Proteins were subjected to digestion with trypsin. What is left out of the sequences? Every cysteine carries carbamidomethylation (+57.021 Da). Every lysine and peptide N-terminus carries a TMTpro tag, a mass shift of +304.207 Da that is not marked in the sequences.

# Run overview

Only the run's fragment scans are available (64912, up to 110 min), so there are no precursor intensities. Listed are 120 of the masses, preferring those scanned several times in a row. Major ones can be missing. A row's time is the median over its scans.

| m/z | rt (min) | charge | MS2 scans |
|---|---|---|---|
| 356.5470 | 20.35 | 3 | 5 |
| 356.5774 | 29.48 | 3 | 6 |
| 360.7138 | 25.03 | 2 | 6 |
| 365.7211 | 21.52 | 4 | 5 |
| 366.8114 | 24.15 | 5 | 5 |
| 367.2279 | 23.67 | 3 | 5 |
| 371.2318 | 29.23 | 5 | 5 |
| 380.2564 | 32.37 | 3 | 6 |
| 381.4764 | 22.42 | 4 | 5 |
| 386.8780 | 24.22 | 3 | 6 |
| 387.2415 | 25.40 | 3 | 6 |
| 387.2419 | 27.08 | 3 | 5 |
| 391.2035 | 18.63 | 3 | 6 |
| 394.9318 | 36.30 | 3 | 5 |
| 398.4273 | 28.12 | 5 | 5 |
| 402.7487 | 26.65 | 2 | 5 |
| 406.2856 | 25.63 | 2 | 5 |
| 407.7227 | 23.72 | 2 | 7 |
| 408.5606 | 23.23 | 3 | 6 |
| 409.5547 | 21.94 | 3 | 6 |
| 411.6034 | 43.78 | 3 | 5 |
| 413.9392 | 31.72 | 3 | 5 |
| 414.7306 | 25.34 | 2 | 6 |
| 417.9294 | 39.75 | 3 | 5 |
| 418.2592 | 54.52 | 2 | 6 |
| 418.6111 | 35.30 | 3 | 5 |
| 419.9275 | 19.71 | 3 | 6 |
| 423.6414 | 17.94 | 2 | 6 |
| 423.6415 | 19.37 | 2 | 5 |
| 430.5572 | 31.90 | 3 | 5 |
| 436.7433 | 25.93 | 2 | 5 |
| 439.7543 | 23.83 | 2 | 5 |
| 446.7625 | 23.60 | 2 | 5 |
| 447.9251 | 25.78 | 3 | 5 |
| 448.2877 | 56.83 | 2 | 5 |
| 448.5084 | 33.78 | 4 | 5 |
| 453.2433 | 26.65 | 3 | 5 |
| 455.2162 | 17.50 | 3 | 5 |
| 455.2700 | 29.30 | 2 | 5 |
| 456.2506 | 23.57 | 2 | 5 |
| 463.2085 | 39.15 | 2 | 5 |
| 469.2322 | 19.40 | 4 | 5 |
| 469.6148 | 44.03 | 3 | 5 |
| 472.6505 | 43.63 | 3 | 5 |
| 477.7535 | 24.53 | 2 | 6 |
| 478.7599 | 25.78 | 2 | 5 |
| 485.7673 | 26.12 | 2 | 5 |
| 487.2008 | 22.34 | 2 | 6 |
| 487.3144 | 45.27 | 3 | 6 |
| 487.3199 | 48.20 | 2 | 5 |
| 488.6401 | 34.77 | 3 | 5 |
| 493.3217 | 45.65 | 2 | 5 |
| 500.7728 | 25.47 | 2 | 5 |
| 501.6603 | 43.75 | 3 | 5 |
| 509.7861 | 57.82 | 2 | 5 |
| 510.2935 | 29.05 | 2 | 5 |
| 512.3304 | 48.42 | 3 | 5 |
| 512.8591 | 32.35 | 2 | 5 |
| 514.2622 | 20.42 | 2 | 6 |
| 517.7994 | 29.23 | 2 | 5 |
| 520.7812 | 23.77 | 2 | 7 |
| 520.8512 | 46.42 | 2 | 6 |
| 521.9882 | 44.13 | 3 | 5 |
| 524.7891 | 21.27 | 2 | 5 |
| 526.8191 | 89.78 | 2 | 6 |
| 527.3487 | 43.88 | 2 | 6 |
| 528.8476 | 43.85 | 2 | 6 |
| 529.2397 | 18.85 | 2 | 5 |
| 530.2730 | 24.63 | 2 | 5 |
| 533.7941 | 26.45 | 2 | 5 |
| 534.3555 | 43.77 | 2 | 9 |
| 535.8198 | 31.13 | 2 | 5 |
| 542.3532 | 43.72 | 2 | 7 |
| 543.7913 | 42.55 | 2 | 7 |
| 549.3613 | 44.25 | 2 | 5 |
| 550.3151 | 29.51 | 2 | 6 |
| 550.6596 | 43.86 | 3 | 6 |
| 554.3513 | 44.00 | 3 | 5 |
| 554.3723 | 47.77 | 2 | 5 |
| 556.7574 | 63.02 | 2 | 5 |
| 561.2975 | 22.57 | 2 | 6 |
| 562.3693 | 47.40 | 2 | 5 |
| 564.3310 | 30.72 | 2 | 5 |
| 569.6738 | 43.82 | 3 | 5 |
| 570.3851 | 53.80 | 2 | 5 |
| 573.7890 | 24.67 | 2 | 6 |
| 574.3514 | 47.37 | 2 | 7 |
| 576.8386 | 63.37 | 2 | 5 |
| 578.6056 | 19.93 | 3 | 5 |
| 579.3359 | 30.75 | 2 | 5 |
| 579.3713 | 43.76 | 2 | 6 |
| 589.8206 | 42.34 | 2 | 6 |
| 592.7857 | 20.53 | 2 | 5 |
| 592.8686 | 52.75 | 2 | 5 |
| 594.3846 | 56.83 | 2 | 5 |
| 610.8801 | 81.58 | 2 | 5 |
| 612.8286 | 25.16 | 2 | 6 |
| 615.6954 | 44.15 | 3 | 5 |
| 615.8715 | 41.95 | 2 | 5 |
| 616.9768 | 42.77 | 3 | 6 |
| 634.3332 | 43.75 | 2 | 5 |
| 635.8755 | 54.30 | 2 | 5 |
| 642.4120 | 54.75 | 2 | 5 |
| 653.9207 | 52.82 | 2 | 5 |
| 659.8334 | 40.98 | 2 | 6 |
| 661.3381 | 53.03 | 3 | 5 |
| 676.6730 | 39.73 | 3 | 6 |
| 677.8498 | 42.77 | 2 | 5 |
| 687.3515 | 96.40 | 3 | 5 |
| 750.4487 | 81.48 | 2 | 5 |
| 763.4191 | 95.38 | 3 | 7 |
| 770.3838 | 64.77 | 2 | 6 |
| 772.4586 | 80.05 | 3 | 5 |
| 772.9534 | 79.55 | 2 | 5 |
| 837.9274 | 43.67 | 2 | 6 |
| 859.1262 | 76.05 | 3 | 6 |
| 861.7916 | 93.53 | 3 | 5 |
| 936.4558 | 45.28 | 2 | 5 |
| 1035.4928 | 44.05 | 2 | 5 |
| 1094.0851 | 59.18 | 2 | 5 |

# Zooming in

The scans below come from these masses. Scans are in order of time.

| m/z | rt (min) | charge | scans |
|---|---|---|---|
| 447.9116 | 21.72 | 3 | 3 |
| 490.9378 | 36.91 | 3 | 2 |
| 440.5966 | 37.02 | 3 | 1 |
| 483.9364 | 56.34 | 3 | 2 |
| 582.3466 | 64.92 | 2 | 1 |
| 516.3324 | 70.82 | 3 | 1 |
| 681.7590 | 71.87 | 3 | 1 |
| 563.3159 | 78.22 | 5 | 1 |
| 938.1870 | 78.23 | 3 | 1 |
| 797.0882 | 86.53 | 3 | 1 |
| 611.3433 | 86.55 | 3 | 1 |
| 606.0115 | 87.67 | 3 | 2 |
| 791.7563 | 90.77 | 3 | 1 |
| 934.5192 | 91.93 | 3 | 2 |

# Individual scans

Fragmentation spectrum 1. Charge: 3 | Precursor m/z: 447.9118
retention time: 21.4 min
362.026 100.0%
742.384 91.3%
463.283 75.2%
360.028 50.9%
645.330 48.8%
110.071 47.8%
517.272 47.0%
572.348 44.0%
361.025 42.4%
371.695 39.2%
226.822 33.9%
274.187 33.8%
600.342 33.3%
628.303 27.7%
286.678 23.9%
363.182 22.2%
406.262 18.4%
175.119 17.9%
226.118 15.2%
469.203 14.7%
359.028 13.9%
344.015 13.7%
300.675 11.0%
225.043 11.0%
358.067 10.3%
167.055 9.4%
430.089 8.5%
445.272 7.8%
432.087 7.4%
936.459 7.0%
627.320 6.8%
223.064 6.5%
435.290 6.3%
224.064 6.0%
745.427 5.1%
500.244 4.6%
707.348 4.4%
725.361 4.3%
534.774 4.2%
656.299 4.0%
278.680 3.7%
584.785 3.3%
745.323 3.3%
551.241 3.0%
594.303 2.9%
Putative IDs:
- TGHPQNEVR, probability 99%
Peak annotations: y6 742.38, b2 463.28, y5 645.33, imm H 110.07, y4 517.27, a3 572.35, y6²⁺ 371.70, y2 274.19, b3 600.34, y5-NH3 628.30, y6-NH3²⁺ 363.18, b1 406.26, y1 175.12, internal PQ 226.12, internal PQNE 469.20, b3²⁺ 300.68, b2-H2O 445.27, y8 936.46, y5-H2O 627.32, a2 435.29, y4-NH3 500.24, y6-NH3 725.36, b7²⁺ 534.77

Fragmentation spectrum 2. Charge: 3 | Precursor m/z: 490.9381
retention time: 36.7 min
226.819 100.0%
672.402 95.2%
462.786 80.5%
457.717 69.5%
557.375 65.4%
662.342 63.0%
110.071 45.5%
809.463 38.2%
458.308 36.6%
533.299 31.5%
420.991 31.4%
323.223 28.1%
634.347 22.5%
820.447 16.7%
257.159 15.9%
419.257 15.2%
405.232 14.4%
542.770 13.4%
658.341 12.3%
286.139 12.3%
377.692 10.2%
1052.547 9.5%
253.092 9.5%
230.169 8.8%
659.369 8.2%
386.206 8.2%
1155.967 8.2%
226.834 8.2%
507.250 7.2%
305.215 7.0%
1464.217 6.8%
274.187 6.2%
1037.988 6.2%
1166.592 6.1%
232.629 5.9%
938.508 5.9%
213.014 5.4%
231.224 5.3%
Putative IDs:
- NNQ[Deamidated]HDVAIVR, probability 98%
Peak annotations: y6 672.40, b5²⁺ 457.72, y5 557.38, b3 662.34, imm H 110.07, y7 809.46, y4 458.31, b2 533.30, a3 634.35, y2-NH3 257.16, b1 419.26, y7²⁺ 405.23, b7²⁺ 542.77, internal DVA 286.14, y9 1052.55, internal HD 253.09, b6²⁺ 507.25, intact tag 305.22, y2 274.19, y8 938.51

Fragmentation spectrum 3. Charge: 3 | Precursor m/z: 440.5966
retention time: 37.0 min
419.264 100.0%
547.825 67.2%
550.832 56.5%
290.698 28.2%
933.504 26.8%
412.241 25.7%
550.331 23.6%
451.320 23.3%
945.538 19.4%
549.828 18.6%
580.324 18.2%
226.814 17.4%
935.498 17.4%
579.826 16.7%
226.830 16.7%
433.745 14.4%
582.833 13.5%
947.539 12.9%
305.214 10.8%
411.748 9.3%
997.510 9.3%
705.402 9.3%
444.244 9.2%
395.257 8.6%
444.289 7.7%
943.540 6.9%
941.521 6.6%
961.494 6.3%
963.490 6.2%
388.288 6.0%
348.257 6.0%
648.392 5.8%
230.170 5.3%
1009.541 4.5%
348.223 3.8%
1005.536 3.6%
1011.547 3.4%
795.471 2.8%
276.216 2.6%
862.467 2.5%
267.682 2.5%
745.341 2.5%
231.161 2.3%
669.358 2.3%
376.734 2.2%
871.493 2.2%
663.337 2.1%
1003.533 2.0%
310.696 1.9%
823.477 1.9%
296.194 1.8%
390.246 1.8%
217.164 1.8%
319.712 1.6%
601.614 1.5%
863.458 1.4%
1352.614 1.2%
Putative IDs: unidentified

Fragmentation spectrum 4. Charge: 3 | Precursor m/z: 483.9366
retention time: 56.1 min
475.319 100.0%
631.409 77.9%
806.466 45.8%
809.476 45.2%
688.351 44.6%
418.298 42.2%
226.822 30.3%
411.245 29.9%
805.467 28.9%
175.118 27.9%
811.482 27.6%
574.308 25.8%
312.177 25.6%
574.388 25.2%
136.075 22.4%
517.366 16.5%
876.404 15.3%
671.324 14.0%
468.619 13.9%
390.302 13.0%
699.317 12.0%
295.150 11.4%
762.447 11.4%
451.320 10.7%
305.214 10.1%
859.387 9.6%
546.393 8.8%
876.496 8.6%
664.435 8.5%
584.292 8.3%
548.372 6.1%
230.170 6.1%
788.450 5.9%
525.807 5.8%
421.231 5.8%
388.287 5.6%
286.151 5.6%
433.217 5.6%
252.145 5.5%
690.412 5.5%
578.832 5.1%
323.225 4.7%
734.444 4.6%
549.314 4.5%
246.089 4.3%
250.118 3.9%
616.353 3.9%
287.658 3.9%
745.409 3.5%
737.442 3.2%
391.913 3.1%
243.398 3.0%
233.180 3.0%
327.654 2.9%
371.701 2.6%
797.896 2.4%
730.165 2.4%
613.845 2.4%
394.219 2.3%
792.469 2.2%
Putative IDs:
- LGVGMNYVHR, probability 99%
Peak annotations: b2 475.32, b4 631.41, y5 688.35, b1 418.30, y3 411.25, y1 175.12, y4 574.31, y2 312.18, b3 574.39, imm Y 136.08, y5-NH3 671.32, a1 390.30, y2-NH3 295.15, b5 762.45, intact tag 305.21, y7-NH3 859.39, a3 546.39, b6 876.50, internal MN 246.09, y4²⁺ 287.66, y3-NH3 394.22

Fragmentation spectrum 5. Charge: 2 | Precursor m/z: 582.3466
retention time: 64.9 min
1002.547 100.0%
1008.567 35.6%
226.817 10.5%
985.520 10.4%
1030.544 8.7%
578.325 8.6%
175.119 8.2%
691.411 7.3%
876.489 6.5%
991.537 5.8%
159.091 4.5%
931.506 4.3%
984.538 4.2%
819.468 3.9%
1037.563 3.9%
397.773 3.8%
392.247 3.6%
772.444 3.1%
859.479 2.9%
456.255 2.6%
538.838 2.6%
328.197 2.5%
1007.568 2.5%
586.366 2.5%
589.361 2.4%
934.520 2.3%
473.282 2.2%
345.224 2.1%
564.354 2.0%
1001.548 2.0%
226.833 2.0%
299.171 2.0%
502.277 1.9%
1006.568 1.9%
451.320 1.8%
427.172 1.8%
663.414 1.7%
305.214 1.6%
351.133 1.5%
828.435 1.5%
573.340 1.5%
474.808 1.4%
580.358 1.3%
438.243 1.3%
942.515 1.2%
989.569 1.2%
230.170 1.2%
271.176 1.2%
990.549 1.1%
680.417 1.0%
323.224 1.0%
Putative IDs:
- SWIQGIR, probability 75%
- SWLQGIR, probability 20%
Peak annotations, taking the likeliest candidate: b2 578.33, y1 175.12, b3 691.41, b5 876.49, imm W 159.09, b4 819.47, b1 392.25, y6 772.44, y4-NH3 456.26, y3-NH3 328.20, y5 586.37, y4 473.28, y3 345.22, internal IQG 299.17, a3 663.41, intact tag 305.21, precursor-H2O²⁺ 573.34, b6 989.57, y2-NH3 271.18

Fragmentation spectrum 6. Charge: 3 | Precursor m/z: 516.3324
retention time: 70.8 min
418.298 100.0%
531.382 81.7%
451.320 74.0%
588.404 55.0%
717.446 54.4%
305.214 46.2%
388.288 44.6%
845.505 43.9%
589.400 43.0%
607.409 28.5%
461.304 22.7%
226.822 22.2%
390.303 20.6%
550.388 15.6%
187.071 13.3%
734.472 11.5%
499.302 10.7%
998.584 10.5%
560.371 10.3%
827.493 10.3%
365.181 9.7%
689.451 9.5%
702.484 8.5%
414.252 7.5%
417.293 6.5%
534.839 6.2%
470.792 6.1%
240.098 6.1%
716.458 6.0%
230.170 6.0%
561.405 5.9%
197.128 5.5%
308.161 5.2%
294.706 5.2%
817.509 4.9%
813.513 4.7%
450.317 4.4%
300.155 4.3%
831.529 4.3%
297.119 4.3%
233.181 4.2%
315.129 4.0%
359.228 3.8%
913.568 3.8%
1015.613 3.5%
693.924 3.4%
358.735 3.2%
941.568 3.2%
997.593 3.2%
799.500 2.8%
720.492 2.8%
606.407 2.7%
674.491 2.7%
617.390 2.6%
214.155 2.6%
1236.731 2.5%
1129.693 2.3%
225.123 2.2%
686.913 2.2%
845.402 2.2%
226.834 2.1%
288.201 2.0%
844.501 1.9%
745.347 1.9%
Putative IDs: none found

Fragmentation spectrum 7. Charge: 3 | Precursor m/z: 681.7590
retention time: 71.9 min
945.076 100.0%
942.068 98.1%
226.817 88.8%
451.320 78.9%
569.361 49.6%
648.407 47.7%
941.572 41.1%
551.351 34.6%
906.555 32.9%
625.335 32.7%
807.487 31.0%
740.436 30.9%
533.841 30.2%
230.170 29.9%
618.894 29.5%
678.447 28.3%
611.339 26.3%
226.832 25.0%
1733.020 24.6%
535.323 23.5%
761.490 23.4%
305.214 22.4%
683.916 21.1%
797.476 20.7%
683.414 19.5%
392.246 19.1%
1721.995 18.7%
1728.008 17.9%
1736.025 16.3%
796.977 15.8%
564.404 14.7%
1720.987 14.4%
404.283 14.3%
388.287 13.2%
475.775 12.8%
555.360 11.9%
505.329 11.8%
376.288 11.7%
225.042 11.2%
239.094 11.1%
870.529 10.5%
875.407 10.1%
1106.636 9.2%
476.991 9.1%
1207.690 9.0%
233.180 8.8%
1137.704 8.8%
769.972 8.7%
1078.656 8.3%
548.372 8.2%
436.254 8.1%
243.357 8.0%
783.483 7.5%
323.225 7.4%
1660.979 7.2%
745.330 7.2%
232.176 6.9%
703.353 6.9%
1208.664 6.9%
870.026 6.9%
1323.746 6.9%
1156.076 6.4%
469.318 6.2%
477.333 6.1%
Putative IDs:
- SIKEAVENLK, probability 99%
Peak annotations: y1 451.32, b5²⁺ 569.36, y5 906.56, y4 807.49, b8²⁺ 740.44, b4²⁺ 533.84, b6²⁺ 618.89, y3 678.45, intact tag 305.21, b7²⁺ 13C 683.92, b9²⁺ 13C 797.48, b7²⁺ 683.41, b1 392.25, b9²⁺ 796.98, y2 564.40, b2 505.33, y7 1106.64, b5 1137.70, y8²⁺ 769.97, b3²⁺ 469.32, a2 477.33

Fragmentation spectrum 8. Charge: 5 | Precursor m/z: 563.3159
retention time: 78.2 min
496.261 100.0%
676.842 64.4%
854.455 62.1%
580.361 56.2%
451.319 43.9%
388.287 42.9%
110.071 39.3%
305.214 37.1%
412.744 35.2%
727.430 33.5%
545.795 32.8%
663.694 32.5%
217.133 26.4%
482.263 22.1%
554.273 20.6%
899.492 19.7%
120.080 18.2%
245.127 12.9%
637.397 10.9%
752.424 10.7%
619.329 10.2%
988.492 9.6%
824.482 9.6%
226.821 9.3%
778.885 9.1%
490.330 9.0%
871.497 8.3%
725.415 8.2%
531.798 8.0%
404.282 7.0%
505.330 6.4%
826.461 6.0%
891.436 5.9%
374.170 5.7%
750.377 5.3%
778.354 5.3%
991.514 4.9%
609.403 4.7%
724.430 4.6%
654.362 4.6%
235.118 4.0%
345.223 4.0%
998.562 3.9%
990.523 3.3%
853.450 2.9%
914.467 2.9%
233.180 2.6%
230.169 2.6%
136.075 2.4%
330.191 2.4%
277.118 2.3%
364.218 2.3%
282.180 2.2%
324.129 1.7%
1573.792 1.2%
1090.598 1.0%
Putative IDs:
- VTYGEHVFDFGKPFEK, probability 99%
Peak annotations: b6²⁺ 496.26, b9²⁺ 676.84, b5 854.46, y2 580.36, y1 451.32, imm H 110.07, intact tag 305.21, y4²⁺ 412.74, y3 727.43, b7²⁺ 545.80, b12³⁺ 663.69, internal PF-CO 217.13, imm F 120.08, internal PF 245.13, internal FGK 637.40, internal DFGK 752.42, b8²⁺ 619.33, y4 824.48, b11²⁺ 778.89, internal GK 490.33, b4 725.42, b1 404.28, b2 505.33, a5 826.46, internal PFE 374.17, b10²⁺ 750.38, b6 991.51, imm Y 136.08, internal FE 277.12, y3²⁺ 364.22, internal GEH 324.13

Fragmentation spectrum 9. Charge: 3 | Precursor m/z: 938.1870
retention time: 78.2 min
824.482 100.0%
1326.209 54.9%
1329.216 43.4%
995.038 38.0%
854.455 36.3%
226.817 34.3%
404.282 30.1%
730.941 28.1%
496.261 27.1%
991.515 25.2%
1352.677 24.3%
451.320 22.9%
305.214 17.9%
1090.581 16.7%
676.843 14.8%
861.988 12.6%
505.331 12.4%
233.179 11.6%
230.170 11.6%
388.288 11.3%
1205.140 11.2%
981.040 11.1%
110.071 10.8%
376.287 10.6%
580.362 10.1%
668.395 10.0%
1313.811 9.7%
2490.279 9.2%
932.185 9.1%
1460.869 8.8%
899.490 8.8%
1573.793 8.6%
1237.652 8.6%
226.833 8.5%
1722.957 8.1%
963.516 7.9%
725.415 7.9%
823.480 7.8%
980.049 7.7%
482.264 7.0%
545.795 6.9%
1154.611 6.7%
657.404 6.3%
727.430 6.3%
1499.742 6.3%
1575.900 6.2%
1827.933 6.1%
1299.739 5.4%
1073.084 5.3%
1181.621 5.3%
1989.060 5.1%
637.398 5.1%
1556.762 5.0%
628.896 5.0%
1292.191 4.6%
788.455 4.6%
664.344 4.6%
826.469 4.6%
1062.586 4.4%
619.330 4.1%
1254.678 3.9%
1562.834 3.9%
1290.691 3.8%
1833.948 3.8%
The same neutral mass as scan 8, at another charge and at about the same time. The peaks in common include scan 8's b6²⁺, b7²⁺, b8²⁺, b9²⁺, y1, y2, y3 and y4.
Putative IDs:
- VTYGEHVFDFGKPFEK, probability 99%
Peak annotations: y4 824.48, b12²⁺ 995.04, b5 854.46, b1 404.28, y7²⁺ 730.94, b6²⁺ 496.26, b6 991.52, b9 1352.68, y1 451.32, intact tag 305.21, b7 1090.58, b9²⁺ 676.84, y9²⁺ 861.99, b2 505.33, y15²⁺ 1205.14, imm H 110.07, a1 376.29, y2 580.36, b3 668.40, y6 1313.81, precursor-H2O³⁺ 932.19, y7 1460.87, b8 1237.65, y9 1722.96, a6 963.52, b4 725.42, y11²⁺ 980.05, b7²⁺ 545.80, y14²⁺ 1154.61, y6²⁺ 657.40, y3 727.43, b10 1499.74, y8 1575.90, y13²⁺ 1073.08, b15²⁺ 1181.62, b12 1989.06, internal FGK 637.40, b11 1556.76, y5²⁺ 628.90, y8²⁺ 788.46, a7 1062.59, b8²⁺ 619.33

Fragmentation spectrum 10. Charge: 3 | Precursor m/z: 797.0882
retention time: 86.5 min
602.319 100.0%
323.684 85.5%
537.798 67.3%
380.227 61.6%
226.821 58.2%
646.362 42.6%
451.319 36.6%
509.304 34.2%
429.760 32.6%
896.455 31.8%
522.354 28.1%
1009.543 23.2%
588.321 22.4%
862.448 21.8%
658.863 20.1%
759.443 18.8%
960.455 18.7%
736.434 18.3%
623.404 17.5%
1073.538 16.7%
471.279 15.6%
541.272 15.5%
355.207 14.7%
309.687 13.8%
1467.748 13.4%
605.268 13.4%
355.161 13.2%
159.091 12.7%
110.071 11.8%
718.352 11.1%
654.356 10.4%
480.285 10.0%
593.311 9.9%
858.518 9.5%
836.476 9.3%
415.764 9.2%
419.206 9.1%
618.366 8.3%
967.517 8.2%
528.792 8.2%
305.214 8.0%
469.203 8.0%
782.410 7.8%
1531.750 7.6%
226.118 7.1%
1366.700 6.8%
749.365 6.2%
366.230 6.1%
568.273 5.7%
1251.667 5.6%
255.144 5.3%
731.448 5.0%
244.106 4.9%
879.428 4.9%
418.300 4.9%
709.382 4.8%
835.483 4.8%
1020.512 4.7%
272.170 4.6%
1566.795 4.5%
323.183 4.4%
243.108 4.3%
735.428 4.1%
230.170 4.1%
Putative IDs:
- GFHLVTDEILNQLADM[Oxidation]PR, probability 99%
Peak annotations: b8²⁺ 602.32, b3²⁺ 323.68, b7²⁺ 537.80, b4²⁺ 380.23, b3 646.36, b2 509.30, b5²⁺ 429.76, y8-CH4SO 896.46, y9-CH4SO 1009.54, b9²⁺ 658.86, b4 759.44, y8 960.46, y9 1073.54, b6-H2O²⁺ 471.28, y5-CH4SO 541.27, y3-CH4SO 355.21, y13-CH4SO 1467.75, y5 605.27, imm H 110.07, y6 718.35, y6-CH4SO 654.36, b6²⁺ 480.29, b8-H2O²⁺ 593.31, b5 858.52, y3 419.21, a3 618.37, b7-H2O²⁺ 528.79, intact tag 305.21, y7-CH4SO 782.41, y13 1531.75, y12-CH4SO 1366.70, y11-CH4SO 1251.67, y2-NH3 255.14, a4 731.45, y2 272.17, internal NQ 243.11

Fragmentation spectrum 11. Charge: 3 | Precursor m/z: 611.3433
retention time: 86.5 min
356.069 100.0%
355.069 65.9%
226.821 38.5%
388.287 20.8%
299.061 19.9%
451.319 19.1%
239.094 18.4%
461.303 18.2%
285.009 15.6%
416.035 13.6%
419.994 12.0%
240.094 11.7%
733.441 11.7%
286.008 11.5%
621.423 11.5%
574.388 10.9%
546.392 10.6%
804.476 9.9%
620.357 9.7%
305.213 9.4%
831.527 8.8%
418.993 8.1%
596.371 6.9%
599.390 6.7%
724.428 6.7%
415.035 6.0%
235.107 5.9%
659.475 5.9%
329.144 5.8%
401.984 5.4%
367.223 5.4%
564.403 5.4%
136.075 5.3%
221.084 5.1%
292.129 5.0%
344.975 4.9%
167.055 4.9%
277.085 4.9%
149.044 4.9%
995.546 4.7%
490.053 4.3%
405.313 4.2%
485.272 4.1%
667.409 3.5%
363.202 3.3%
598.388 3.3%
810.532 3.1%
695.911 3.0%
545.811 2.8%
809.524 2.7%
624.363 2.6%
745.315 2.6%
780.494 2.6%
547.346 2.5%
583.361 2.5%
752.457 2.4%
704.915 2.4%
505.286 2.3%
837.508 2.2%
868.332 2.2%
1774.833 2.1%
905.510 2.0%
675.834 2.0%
Putative IDs:
- LSDLAM[Oxidation]EMGLK, probability 80%
- LSDLAMEM[Oxidation]GLK, probability 10%
Peak annotations, taking the likeliest candidate: y1 451.32, b4 733.44, y3 621.42, y2-H2O 546.39, b5 804.48, b3 620.36, intact tag 305.21, y2 564.40

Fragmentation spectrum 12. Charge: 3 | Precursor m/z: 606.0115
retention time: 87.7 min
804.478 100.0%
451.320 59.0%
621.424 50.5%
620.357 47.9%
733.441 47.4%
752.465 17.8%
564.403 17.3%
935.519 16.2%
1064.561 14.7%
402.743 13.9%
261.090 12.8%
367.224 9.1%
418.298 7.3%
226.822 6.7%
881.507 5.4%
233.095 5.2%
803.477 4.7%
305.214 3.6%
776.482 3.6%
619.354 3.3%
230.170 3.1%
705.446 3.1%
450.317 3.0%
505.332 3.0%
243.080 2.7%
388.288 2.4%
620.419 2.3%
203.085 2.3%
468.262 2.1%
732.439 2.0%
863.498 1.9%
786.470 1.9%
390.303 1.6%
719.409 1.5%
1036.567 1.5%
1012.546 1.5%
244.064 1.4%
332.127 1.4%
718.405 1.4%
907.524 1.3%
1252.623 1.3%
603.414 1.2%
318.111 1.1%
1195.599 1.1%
Putative IDs:
- LSDLAMEMGLK, probability 99%
Peak annotations: b5 804.48, y1 451.32, y3 621.42, b3 620.36, b4 733.44, y4 752.47, y2 564.40, b6 935.52, b7 1064.56, internal ME 261.09, b1 418.30, y5 881.51, internal ME-CO 233.10, intact tag 305.21, a5 776.48, a4 705.45, b2 505.33, internal ME-H2O 243.08, internal AM 203.09, y5-H2O 863.50, b5-H2O 786.47, a1 390.30, a7 1036.57, y6 1012.55, internal AME 332.13, a6 907.52, b9 1252.62, y3-H2O 603.41, internal EMG 318.11, b8 1195.60

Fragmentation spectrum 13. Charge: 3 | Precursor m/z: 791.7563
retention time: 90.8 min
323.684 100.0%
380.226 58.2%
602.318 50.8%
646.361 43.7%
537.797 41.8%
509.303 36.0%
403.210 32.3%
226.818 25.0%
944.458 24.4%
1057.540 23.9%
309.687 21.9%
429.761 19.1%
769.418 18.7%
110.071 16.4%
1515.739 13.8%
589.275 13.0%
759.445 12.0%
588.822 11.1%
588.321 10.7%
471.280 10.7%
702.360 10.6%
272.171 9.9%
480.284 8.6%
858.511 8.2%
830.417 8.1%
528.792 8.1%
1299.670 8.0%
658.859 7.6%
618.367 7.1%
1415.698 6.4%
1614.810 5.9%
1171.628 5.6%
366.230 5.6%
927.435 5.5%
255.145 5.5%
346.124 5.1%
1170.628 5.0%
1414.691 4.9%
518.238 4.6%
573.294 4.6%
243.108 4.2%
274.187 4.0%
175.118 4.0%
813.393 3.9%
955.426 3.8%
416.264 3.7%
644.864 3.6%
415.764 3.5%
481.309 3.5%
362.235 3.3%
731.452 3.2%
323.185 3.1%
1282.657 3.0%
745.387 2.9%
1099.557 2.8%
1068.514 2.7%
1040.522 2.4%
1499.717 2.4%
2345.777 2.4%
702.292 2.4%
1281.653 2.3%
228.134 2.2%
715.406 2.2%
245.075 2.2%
Relative to scan 10, this peptide measures about 16.00 Da lighter. Shared peaks include scan 10's b4²⁺, b5, b5²⁺, b6²⁺, b7²⁺, b8²⁺, b9²⁺ and y2. Moved by the same mass: scan 10's y3 to 403.21, y5 to 589.28, y6 to 702.36, y8 to 944.46, y9 to 1057.54.
Putative IDs:
- GFHLVTDEILNQLADMPR, probability 99%
Peak annotations: b3²⁺ 323.68, b4²⁺ 380.23, b8²⁺ 602.32, b3 646.36, b7²⁺ 537.80, b2 509.30, y3 403.21, y8 944.46, y9 1057.54, b5²⁺ 429.76, imm H 110.07, y13 1515.74, y5 589.28, b4 759.45, b6-H2O²⁺ 471.28, y6 702.36, y2 272.17, b6²⁺ 480.28, b5 858.51, y7 830.42, b7-H2O²⁺ 528.79, y11 1299.67, b9²⁺ 658.86, a3 618.37, y12 13C 1415.70, y14 1614.81, y10 13C 1171.63, y8-NH3 927.44, y2-NH3 255.15, internal TDE 346.12, y10 1170.63, y12 1414.69, y4 518.24, internal NQ 243.11, y1 175.12, y7-NH3 813.39, a2 481.31, b1 362.24, a4 731.45, y11-H2O 13C 1282.66, y9-NH3 1040.52, y11-H2O 1281.65, internal LN 228.13, b10²⁺ 715.41, internal DE 245.08

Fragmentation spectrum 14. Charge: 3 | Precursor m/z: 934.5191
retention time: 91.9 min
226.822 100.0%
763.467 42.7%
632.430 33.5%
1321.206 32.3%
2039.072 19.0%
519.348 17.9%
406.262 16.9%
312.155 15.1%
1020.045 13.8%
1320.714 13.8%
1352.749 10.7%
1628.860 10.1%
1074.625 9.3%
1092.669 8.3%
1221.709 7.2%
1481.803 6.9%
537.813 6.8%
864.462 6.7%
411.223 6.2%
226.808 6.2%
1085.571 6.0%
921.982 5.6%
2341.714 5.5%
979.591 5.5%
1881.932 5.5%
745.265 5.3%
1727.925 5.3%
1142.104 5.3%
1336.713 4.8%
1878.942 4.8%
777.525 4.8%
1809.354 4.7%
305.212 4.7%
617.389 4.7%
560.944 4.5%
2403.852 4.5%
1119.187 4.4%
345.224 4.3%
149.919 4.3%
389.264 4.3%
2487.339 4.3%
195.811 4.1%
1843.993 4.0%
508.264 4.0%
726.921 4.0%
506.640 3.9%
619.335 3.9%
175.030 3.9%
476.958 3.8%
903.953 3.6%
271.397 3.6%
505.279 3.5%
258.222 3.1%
Putative IDs:
- TIIMPVDVFEMELSDKAVR, probability 99%
Peak annotations: b4 763.47, b3 632.43, y15 2039.07, b2 519.35, b1 406.26, internal PVD 312.16, y15²⁺ 1020.05, y9 1352.75, y11 1628.86, b7 1074.63, y7 1092.67, y8 1221.71, y10 1481.80, y12²⁺ 864.46, internal PVDV 411.22, y16²⁺ 1085.57, y13²⁺ 921.98, y6 979.59, y12 1727.93, y17²⁺ 1142.10, y4 777.53, intact tag 305.21, y3 345.22, y4²⁺ 389.26

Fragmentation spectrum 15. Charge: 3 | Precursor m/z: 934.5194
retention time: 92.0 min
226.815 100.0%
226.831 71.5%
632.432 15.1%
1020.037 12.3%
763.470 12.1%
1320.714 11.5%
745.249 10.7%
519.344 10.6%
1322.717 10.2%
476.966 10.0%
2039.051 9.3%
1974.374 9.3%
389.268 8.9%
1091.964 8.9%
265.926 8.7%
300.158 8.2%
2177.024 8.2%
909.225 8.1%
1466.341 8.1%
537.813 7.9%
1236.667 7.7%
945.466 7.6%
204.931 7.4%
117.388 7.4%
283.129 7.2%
Same precursor as scan 14 and at about the same time. Shared peaks include scan 14's b2, b3, b4, y4²⁺, y15 and y15²⁺.
Putative IDs:
- TIIMPVDVFEMELSDKAVR, probability 60%
Peak annotations: b3 632.43, y15²⁺ 1020.04, b4 763.47, b2 519.34, y15 2039.05, y4²⁺ 389.27

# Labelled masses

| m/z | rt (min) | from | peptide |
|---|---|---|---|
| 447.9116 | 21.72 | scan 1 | TGHPQNEVR |
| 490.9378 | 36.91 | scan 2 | NNQ[Deamidated]HDVAIVR |
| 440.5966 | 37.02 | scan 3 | unknown |
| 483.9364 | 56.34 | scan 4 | LGVGMNYVHR |
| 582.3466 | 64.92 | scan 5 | SWIQGIR (I or L uncertain) |
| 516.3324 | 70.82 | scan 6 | unknown |
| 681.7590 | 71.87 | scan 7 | SIKEAVENLK |
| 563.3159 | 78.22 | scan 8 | VTYGEHVFDFGKPFEK |
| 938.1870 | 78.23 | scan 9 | VTYGEHVFDFGKPFEK |
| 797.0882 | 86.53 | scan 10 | GFHLVTDEILNQLADM[Oxidation]PR |
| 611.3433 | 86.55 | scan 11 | LSDLAM[Oxidation]EMGLK (site uncertain) |
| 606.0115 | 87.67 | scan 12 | LSDLAMEMGLK |
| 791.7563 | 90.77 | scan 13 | GFHLVTDEILNQLADMPR |
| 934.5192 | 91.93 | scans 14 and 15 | TIIMPVDVFEMELSDKAVR |